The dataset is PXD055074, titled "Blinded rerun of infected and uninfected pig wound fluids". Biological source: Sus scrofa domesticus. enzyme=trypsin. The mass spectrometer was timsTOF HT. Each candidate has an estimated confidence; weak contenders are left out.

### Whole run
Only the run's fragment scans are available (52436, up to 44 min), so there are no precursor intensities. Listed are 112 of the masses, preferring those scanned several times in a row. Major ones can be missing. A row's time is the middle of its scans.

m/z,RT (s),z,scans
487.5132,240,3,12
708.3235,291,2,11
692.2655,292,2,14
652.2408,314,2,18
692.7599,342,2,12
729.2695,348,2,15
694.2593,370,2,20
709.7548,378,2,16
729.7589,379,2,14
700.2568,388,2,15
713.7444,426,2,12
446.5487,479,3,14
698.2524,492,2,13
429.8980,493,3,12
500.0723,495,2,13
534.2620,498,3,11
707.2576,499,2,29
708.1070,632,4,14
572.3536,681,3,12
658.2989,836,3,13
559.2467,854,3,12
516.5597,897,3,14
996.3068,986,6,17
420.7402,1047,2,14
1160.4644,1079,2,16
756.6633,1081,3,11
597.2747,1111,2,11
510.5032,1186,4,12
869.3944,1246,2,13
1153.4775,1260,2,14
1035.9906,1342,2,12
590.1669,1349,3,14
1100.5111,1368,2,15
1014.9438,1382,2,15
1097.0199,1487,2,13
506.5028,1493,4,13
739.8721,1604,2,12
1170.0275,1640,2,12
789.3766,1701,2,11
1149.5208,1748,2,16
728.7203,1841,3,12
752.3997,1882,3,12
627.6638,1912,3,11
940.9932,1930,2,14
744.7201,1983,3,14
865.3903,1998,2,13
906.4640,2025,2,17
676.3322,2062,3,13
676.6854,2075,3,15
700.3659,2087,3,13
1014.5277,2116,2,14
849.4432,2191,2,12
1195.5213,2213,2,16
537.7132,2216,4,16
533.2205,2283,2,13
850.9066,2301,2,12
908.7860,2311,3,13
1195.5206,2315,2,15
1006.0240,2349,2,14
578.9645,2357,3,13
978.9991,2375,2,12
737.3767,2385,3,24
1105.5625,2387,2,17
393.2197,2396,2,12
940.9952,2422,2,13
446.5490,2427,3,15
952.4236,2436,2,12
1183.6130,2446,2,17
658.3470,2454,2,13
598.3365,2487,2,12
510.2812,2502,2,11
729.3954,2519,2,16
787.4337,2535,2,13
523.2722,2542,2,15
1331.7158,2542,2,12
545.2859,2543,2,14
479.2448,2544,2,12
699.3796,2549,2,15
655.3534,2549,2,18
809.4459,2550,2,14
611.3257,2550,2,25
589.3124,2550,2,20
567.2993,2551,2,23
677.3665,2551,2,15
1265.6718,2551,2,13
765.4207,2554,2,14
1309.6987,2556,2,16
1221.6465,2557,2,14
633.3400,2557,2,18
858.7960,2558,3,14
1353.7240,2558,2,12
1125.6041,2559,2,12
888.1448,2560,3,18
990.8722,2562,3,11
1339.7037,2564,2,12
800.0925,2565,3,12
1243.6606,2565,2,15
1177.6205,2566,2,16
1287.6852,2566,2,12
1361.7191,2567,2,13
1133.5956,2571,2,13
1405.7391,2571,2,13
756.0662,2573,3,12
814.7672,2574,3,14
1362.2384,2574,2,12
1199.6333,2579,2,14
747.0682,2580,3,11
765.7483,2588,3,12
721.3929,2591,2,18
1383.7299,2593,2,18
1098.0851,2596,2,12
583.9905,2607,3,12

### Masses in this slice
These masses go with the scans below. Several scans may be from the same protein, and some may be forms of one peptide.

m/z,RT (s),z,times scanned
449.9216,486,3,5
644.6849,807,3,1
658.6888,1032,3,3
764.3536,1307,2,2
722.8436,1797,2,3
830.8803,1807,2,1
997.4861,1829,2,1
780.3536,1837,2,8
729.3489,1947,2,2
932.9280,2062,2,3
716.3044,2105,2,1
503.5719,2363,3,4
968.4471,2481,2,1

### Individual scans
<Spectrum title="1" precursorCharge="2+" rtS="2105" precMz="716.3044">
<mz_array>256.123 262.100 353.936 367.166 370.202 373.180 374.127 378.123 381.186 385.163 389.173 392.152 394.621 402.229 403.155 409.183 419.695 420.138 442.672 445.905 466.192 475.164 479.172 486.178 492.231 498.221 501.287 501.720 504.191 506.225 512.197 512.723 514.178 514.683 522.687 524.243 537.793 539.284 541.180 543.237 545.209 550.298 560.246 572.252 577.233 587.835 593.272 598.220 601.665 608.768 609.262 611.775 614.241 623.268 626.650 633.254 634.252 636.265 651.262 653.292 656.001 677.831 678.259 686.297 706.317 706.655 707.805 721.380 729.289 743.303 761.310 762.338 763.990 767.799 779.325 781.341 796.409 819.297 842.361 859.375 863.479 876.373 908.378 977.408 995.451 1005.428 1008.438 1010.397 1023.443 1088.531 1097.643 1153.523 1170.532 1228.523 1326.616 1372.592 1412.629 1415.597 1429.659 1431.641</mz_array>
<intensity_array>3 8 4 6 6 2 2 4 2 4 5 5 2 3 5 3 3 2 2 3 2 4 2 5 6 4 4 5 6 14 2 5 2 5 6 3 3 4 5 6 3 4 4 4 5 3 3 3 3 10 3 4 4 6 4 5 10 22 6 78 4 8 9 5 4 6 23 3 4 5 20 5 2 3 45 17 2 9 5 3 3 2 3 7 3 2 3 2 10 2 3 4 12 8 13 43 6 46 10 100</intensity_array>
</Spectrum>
First choice: TTADDFQPFFNE [0.99]
From: Prothrombin (F2, Q19AZ8)
Explained peaks: y2+ (262.100) | y5+ (653.292) | y6+ (781.341) | b4+ (389.173) | b5+ (504.191) | b6+ (651.262) | b7+ (779.325) | b8+ (876.373) | b9+ (1023.443) | b10+ (1170.532) | y3-NH3+ (392.152) | y5-NH3+ (636.265) | b5-H2O+ (486.178) | b6-H2O+ (633.254) | b7-H2O+ (761.310) | b9-H2O+ (1005.428) | a6+ (623.268) | a9+ (995.451) | prec-NH3++ (707.805)

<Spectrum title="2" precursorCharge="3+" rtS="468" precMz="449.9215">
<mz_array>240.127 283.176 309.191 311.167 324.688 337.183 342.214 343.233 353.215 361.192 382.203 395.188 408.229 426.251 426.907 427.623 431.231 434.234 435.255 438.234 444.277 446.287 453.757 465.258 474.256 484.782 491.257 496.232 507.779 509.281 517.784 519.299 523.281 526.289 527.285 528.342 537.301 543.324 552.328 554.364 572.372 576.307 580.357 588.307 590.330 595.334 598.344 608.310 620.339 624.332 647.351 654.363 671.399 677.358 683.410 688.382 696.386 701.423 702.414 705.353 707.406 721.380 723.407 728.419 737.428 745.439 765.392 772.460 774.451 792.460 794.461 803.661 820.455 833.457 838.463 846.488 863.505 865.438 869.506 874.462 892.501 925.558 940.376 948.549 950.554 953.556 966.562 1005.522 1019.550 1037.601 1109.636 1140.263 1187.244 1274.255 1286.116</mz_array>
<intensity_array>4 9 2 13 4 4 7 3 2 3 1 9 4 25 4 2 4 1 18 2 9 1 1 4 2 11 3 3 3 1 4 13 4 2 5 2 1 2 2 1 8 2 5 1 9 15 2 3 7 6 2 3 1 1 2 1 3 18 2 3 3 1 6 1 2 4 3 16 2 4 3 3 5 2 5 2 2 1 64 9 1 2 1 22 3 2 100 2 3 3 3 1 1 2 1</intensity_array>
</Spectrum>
First choice: APAAAPPAEKTPVK [0.99]
From: a variant or close relative of Histone H2B (H2BC9, A0A8D0R4J0)
Explained peaks: y3+ (343.233) | y4+ (444.277) | y5+ (572.372) | y6+ (701.423) | y7+ (772.460) | y8+ (869.506) | y8++ (435.255) | y9+ (966.562) | y10+ (1037.601) | y10++ (519.299) | y12++ (590.330) | b4+ (311.167) | b5+ (382.203) | b7+ (576.307) | b8+ (647.351) | b11+ (1005.522) | y5-H2O+ (554.364) | y6-H2O+ (683.410) | y6-H2O++ (342.214) | y8-H2O++ (426.251) | y9-H2O+ (948.549) | a4+ (283.176) | internal-AAPP (337.183) | internal-PPAE (395.188) | internal-PPAEK (523.281) | internal-PPAEKT (624.332)

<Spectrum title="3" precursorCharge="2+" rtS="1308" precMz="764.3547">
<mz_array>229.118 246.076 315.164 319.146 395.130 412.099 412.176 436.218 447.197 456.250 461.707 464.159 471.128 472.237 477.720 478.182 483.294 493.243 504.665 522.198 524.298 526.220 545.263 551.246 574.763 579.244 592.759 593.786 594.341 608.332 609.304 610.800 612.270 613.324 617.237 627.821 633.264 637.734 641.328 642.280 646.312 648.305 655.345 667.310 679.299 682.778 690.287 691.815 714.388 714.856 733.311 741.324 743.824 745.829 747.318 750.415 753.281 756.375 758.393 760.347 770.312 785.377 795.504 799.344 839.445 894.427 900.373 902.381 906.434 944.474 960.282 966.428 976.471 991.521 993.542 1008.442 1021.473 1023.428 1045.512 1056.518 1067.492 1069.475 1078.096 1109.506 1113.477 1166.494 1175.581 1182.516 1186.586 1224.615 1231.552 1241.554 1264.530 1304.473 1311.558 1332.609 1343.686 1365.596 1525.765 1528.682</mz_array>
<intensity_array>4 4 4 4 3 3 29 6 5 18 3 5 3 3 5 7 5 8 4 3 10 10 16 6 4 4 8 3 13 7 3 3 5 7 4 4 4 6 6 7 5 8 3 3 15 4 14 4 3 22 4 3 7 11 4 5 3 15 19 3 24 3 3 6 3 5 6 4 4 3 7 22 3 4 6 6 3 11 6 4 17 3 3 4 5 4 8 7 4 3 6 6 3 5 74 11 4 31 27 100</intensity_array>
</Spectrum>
First choice: GPQENPM[Oxidation]PVTDEVV [0.90]; or GPQENP[Oxidation]MPVTDEVV [0.10]
From: Cytochrome b-245 light chain (CYBA, A0A0B8RVY9)
Explained peaks, assuming the first: y7+ (758.393) | b4+ (412.176) | b5+ (526.220) | b7+ (770.312) | b9+ (966.428) | b10+ (1067.492) | b11+ (1182.516) | b12+ (1311.558) | b7-NH3+ (753.281)

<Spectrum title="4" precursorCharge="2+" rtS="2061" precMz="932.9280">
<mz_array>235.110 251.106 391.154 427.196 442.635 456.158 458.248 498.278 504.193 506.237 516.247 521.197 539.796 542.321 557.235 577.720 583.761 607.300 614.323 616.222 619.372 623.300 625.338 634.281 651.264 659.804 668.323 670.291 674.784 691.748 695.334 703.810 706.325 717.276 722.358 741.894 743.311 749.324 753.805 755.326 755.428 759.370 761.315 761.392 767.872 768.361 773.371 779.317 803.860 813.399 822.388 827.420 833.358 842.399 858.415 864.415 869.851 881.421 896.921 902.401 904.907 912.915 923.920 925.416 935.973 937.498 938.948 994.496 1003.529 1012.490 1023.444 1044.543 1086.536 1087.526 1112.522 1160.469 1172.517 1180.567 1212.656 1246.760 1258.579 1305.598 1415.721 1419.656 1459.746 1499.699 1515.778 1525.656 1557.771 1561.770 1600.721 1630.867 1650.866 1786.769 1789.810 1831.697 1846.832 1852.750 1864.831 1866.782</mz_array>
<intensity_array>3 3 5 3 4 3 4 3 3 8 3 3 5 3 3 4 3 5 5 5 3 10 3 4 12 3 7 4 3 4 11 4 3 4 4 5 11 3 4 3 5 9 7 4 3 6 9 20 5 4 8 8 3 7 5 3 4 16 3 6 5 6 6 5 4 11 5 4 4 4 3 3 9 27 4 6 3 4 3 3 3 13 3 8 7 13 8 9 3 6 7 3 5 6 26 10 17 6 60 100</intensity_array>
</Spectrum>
Against scan 1, this peptide measures about 433.25 Da heavier. Recurring here: that scan's b5+, b6+, b7+ and b9+. Moved by the same mass: scan 1's y2+ to 695.334 (y6+ here), y5+ to 1086.536 (y9+ here).
First choice: TTADDFQPFFNEKTFG [0.60]
From: Prothrombin (F2, Q19AZ8), if the peptide is right
Explained peaks: y6+ (695.334) | y7+ (842.399) | y9+ (1086.536) | b5+ (504.193) | b6+ (651.264) | b7+ (779.317) | b9+ (1023.444) | b15+ (1789.810) | b7-H2O+ (761.315) | prec-H2O++ (923.920) | prec+ (1864.831)

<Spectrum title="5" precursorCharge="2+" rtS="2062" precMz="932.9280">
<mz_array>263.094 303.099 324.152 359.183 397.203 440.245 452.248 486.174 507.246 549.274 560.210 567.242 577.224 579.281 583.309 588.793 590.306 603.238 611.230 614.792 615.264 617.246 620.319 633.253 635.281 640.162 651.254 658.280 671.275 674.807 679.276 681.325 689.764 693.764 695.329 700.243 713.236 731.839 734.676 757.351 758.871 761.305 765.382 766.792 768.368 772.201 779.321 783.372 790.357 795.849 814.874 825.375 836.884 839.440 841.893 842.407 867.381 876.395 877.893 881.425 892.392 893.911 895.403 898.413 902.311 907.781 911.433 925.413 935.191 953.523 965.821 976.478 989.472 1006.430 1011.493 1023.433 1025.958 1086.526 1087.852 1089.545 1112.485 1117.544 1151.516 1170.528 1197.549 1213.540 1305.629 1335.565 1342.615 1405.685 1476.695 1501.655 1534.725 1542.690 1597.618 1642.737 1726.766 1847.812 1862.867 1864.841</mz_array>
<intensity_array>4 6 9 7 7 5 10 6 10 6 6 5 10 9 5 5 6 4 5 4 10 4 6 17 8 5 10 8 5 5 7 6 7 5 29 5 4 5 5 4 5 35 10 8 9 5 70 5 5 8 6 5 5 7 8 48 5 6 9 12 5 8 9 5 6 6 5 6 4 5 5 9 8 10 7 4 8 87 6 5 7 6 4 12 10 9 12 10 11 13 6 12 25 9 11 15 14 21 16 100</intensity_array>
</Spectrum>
Compared with scan 1, this peptide measures about 433.25 Da heavier. Recurring here: that scan's b6+, b7+, b9+ and b10+. Moved by the same mass: scan 1's y5+ to 1086.526 (y9+ here).
First choice: TTADDFQPFFNEKTFG [0.99]
From: Prothrombin (F2, Q19AZ8)
Explained peaks: y3+ (324.152) | y4+ (452.248) | y6+ (695.329) | y7+ (842.407) | y8+ (989.472) | y9+ (1086.526) | y11++ (681.325) | y12+ (1476.695) | b6+ (651.254) | b7+ (779.321) | b9+ (1023.433) | b10+ (1170.528) | b14+ (1642.737) | b15++ (895.403) | y7-NH3+ (825.375) | y10-NH3+ (1197.549) | b5-H2O+ (486.174) | b6-H2O+ (633.253) | b7-H2O+ (761.305) | b9-NH3+ (1006.430) | prec+ (1864.841) | internal-PFFNE (635.281)

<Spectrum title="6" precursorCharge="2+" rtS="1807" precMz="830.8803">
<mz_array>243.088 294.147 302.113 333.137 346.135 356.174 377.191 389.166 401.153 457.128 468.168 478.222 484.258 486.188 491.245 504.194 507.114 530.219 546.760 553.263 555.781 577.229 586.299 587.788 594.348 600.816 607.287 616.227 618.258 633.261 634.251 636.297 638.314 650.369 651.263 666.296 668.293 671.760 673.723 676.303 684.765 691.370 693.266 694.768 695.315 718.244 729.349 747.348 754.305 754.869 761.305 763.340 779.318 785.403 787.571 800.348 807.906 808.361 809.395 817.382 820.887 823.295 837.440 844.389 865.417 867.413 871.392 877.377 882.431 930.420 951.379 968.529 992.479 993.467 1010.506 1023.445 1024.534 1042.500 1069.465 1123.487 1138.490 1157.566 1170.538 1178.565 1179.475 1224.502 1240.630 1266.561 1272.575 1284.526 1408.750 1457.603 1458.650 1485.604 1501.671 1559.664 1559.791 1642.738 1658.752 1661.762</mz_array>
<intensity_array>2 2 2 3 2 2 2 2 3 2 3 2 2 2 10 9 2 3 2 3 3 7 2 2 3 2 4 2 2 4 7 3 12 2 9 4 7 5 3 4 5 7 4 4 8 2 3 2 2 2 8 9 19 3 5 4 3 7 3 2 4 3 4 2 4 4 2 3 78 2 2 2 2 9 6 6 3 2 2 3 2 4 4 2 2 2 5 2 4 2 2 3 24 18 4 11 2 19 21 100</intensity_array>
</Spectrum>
Relative to scan 5, this peptide measures about 204.10 Da lighter. Recurring here: scan 5's b6+, b7+ and b9+. Moved by the same mass: that scan's y6+ to 491.245 (y4+ here), y7+ to 638.314 (y5+ here), y9+ to 882.431 (y7+ here), y12+ to 1272.575 (y10+ here).
First choice: TTADDFQPFFNEKT [0.99]
From: Prothrombin (F2, Q19AZ8)
Explained peaks: y4+ (491.245) | y5+ (638.314) | y7+ (882.431) | y8+ (1010.506) | y9+ (1157.566) | y10+ (1272.575) | y12+ (1458.650) | b4+ (389.166) | b5+ (504.194) | b6+ (651.263) | b7+ (779.318) | b9+ (1023.445) | y7-NH3+ (865.417) | y8-H2O+ (992.479) | y8-NH3+ (993.467) | b5-H2O+ (486.188) | b6-H2O+ (633.261) | b7-H2O+ (761.305)

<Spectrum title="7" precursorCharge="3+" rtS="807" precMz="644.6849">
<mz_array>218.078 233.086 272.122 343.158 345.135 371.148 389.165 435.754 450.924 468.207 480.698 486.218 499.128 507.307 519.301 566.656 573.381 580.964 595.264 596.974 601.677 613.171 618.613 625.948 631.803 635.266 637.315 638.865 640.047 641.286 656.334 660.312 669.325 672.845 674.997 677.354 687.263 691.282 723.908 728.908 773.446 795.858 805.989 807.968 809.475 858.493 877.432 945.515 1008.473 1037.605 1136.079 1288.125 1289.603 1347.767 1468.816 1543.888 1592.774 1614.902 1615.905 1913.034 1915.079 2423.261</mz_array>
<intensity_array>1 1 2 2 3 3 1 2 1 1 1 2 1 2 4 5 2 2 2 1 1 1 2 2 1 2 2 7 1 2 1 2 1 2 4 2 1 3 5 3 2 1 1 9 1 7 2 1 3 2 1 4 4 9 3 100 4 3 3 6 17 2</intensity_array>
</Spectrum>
First choice: SETAPVAPAAPAPAEKTPVK [0.90]
From: Histone H2B (H2BC9, A0A8D0R4J0)
Explained peaks: y10+ (1037.605) | y10++ (519.301) | y13++ (638.865) | y14+ (1347.767) | y15++ (723.908) | y16+ (1543.888) | y17+ (1614.902) | y17++ (807.968) | y18++ (858.493) | b4+ (389.165) | b5+ (486.218) | b7+ (656.334) | b5-H2O+ (468.207) | b10-H2O+ (877.432) | y17+ isotope (1615.905)

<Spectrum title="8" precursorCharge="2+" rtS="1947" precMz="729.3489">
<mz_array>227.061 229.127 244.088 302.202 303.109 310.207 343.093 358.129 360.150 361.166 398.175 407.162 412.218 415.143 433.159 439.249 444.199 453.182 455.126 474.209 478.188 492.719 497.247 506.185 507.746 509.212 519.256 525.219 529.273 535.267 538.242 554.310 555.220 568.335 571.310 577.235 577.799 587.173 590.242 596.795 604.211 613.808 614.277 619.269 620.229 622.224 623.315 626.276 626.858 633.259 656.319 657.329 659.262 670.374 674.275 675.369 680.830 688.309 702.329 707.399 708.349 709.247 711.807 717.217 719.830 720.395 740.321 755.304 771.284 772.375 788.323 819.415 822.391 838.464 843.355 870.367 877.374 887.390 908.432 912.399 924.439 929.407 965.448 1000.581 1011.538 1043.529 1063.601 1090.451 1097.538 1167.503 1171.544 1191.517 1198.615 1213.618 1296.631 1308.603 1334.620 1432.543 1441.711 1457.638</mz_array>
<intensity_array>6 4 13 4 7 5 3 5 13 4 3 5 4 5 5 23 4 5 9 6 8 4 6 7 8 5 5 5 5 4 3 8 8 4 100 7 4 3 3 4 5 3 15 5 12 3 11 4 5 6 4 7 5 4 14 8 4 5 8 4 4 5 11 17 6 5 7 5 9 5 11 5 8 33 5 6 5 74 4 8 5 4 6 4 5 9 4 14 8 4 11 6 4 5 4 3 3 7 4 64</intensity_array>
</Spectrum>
First choice: DQDFNPAVPLVEN [0.98]
From: Prothrombin (F2, Q19AZ8)
Explained peaks: y3+ (361.166) | y5+ (571.310) | y6+ (670.374) | y8+ (838.464) | b2+ (244.088) | b4+ (506.185) | b5+ (620.229) | b7+ (788.323) | b8+ (887.390) | b10+ (1097.538) | b7-NH3+ (771.284) | b8-NH3+ (870.367) | b12-NH3+ (1308.603) | a4+ (478.188)

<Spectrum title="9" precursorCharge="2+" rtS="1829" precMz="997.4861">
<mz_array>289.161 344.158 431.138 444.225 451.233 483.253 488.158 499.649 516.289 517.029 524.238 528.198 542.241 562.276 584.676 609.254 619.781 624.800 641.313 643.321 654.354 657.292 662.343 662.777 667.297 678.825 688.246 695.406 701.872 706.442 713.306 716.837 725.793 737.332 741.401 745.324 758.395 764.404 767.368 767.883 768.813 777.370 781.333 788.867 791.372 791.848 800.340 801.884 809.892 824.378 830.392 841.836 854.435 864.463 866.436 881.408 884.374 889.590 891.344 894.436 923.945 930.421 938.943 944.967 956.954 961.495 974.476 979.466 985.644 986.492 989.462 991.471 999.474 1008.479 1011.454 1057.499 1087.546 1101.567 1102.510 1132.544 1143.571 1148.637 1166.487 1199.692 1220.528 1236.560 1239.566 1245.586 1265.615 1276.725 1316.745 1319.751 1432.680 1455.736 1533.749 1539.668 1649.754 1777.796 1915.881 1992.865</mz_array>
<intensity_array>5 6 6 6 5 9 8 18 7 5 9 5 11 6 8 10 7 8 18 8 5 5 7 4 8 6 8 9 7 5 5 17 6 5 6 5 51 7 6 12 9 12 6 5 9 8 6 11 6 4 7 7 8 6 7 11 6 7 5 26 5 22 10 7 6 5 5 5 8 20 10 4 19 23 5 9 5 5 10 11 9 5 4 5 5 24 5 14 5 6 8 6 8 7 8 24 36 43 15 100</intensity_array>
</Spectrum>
Relative to scan 3, this peptide measures about 466.26 Da heavier. Shared peaks include that scan's y7+. Moved by the same mass: scan 3's b7+ to 1236.560 (b13+ here), b9+ to 1432.680 (b15+ here), b10+ to 1533.749 (b16+ here), b12+ to 1777.796 (b18+ here).
First choice: AGVPTGGPQENPMPVTDEVV [0.85]
From: Cytochrome b-245 light chain (CYBA, A0A0B8RVY9)
Explained peaks: y5+ (562.276) | y7+ (758.395) | y9+ (986.492) | b6+ (483.253) | b10+ (894.436) | b11+ (1008.479) | b13+ (1236.560) | b15+ (1432.680) | b16+ (1533.749) | b18+ (1777.796) | y6-H2O+ (643.321) | a10+ (866.436) | internal-PVTDEV (641.313)

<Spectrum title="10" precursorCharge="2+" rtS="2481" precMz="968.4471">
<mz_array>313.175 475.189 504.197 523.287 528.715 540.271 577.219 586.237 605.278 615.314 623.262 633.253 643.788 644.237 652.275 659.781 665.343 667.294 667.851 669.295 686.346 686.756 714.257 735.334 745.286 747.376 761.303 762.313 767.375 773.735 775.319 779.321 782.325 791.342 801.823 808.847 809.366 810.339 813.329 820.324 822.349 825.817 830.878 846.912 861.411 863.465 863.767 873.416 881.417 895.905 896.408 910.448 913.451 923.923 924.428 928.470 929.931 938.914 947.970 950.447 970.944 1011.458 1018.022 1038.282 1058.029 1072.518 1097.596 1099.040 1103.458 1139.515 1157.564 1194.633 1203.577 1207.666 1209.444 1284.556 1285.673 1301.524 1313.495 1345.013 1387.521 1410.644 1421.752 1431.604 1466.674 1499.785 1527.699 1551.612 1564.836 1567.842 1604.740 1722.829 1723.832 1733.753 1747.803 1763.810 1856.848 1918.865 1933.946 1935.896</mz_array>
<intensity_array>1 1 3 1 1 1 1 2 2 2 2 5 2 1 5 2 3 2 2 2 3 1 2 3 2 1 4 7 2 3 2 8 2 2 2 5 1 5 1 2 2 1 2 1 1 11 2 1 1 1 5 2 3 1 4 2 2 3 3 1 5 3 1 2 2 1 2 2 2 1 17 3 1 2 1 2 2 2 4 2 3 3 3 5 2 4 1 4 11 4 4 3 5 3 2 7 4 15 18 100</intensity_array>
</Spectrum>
Against scan 5, the neutral mass is about 71.04 Da heavier. Recurring here: scan 5's b7+. Moved by the same mass: scan 5's y4+ to 523.287 (y5+ here), y7+ to 913.451 (y8+ here), y9+ to 1157.564 (y10+ here).
First choice: TTADDFQPFFNEKTFGA [0.80]
From: Prothrombin (F2, Q19AZ8), if the peptide is right
Explained peaks: y5+ (523.287) | y8+ (913.451) | y10+ (1157.564) | y15+ (1733.753) | b5+ (504.197) | b7+ (779.321) | b11+ (1284.556) | b16++ (923.923) | y8-NH3+ (896.408) | b6-H2O+ (633.253) | b7-H2O+ (761.303)

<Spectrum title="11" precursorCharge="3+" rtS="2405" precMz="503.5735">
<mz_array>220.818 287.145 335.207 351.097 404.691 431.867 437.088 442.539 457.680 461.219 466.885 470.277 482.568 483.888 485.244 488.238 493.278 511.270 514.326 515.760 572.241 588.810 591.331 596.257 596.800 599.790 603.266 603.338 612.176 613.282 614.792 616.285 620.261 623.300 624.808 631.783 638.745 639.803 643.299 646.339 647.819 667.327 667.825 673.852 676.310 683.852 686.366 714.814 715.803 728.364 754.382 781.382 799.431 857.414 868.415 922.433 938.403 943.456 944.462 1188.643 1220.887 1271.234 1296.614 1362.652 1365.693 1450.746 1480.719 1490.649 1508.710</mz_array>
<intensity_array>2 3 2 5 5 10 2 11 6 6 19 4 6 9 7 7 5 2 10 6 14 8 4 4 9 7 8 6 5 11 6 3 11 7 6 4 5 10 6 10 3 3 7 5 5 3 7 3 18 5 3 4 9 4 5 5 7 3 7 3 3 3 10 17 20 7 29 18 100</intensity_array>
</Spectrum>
First choice: no confident match

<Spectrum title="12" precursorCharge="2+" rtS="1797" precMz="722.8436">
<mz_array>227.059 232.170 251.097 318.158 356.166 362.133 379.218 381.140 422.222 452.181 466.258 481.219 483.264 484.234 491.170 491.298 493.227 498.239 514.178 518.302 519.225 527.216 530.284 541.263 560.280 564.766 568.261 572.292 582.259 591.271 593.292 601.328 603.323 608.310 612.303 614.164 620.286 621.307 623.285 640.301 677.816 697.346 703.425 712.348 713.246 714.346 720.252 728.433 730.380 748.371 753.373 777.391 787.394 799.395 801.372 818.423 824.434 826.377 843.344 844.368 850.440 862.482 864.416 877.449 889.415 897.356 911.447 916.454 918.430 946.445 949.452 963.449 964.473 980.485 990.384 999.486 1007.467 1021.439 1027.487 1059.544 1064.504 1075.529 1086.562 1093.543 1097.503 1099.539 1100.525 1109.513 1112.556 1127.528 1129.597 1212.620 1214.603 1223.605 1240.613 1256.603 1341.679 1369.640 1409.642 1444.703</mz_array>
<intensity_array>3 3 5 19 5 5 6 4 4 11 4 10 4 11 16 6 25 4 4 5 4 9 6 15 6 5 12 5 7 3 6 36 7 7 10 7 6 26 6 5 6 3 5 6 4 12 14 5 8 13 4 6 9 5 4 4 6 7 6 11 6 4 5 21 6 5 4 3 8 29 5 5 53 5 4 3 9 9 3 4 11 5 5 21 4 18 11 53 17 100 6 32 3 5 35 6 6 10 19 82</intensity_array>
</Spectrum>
First choice: TEKELFESYIEG [0.99]
From: Prothrombin (F2, Q19AZ8)
Explained peaks: y5+ (568.261) | y7+ (844.368) | y10+ (1214.603) | b5+ (601.328) | b8+ (964.473) | b9+ (1127.528) | b10+ (1240.613) | b11+ (1369.640) | y7-H2O+ (826.377) | b6-H2O+ (730.380) | b8-H2O+ (946.445) | b9-H2O+ (1109.513) | b10-NH3+ (1223.605) | b10-NH3++ (612.303) | a9+ (1099.539) | a10+ (1212.620) | prec-NH3++ (714.346) | internal-ESYI (493.227) | internal-KELF (518.302) | internal-FESY (527.216)

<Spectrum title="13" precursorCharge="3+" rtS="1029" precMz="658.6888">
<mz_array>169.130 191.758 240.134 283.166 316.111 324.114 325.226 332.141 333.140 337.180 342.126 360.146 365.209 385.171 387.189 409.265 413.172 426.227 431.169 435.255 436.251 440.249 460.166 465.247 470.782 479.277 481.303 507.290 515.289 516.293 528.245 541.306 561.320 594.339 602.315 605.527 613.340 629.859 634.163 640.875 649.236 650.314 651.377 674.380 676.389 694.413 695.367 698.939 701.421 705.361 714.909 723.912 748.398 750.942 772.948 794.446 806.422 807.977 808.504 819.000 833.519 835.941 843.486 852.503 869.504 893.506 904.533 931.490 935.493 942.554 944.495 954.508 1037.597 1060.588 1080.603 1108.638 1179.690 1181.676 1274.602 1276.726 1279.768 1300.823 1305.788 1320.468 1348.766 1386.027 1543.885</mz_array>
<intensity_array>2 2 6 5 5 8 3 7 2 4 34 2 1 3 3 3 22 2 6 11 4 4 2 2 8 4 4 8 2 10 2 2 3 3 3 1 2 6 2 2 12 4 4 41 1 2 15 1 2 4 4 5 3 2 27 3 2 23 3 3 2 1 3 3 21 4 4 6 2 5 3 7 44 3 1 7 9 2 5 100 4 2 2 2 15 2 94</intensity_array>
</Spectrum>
Relative to scan 7, the neutral mass is about 42.01 Da heavier. Shared peaks include scan 7's y10+, y15++, y16+ and y17++. Moved by the same mass: scan 7's b4+ to 431.169.
First choice: [Acetyl]-SETAPVAPAAPAPAEKTPVK [0.99]
From: Histone H2B (H2BC9, A0A8D0R4J0)
Explained peaks: y6+ (701.421) | y8+ (869.504) | y8++ (435.255) | y9++ (470.782) | y10+ (1037.597) | y11+ (1108.638) | y12+ (1179.690) | y13+ (1276.726) | y14++ (674.380) | y15++ (723.912) | y16+ (1543.885) | y17++ (807.977) | b3+ (360.146) | b4+ (431.169) | y3-H2O+ (325.226) | y13-H2O++ (629.859) | y15-H2O++ (714.909) | b3-H2O+ (342.126) | b4-H2O+ (413.172) | a3+ (332.141) | internal-APA (240.134) | internal-PVAPAA (507.290)

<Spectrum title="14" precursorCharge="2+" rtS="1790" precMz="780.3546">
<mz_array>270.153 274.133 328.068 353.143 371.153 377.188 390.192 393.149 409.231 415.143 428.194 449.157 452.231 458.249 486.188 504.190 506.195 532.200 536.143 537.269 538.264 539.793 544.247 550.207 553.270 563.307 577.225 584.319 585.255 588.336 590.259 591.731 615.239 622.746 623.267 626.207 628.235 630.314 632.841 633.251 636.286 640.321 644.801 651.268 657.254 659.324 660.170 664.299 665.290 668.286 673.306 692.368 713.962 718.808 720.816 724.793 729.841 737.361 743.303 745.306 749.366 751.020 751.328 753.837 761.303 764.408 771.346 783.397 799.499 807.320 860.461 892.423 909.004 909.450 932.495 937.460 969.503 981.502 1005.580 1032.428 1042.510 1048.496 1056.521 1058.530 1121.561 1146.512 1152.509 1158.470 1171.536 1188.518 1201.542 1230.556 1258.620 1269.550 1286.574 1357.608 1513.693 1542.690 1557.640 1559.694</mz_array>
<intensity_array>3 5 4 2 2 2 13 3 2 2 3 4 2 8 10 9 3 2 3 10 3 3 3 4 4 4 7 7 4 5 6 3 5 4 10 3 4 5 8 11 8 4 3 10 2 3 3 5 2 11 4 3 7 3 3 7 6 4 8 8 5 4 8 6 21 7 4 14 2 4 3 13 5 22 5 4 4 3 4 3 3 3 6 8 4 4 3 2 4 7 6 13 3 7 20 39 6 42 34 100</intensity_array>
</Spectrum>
Against scan 6, the neutral mass is about 101.05 Da lighter. Recurring here: that scan's b5+ and b6+. Moved by the same mass: scan 6's y4+ to 390.192 (y3+ here), y5+ to 537.269 (y4+ here), y8+ to 909.450 (y7+ here), y9+ to 1056.521 (y8+ here), y10+ to 1171.536 (y9+ here).
First choice: TTADDFQPFFNEK [0.99]
From: Prothrombin (F2, Q19AZ8)
Explained peaks: y3+ (390.192) | y4+ (537.269) | y7+ (909.450) | y8+ (1056.521) | y9+ (1171.536) | y10+ (1286.574) | y11+ (1357.608) | y12++ (729.841) | b5+ (504.190) | b6+ (651.268) | y7-NH3+ (892.423) | y10-NH3+ (1269.550) | y12-H2O++ (720.816) | b4-H2O+ (371.153) | b5-H2O+ (486.188) | b6-H2O+ (633.251) | b7-H2O+ (761.303) | b10-H2O+ (1152.509) | a6+ (623.267) | prec-H2O++ (771.346)

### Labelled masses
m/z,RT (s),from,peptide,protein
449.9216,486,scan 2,APAAAPPAEKTPVK,a variant or close relative of H2BC9
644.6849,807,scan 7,SETAPVAPAAPAPAEKTPVK,H2BC9
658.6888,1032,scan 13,[Acetyl]-SETAPVAPAAPAPAEKTPVK,H2BC9
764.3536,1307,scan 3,GPQENPM[Oxidation]PVTDEVV (site uncertain),CYBA
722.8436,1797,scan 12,TEKELFESYIEG,F2
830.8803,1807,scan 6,TTADDFQPFFNEKT,F2
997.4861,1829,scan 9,AGVPTGGPQENPMPVTDEVV,CYBA
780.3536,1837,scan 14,TTADDFQPFFNEK,F2
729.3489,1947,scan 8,DQDFNPAVPLVEN,F2
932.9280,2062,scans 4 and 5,TTADDFQPFFNEKTFG,F2
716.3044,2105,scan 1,TTADDFQPFFNE,F2
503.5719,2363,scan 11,unassigned,-
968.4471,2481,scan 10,TTADDFQPFFNEKTFGA (uncertain),"F2, if the peptide is right"

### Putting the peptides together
- Scans 1, 5, 6, 8, 12 and 14: 6 peptides of Prothrombin (F2, Q19AZ8). These scans cover residues 249-261, 316-331 and 352-363 of its 623 residues. Scans 4 and 10 may belong here too.
- Scans 2, 7 and 13: 2 peptides of Histone H2B (H2BC9, A0A8D0R4J0) or of its close relatives.
- Scans 3 and 9: 2 peptides of Cytochrome b-245 light chain (CYBA, A0A0B8RVY9). These scans cover residues 173-192 of its 192 residues.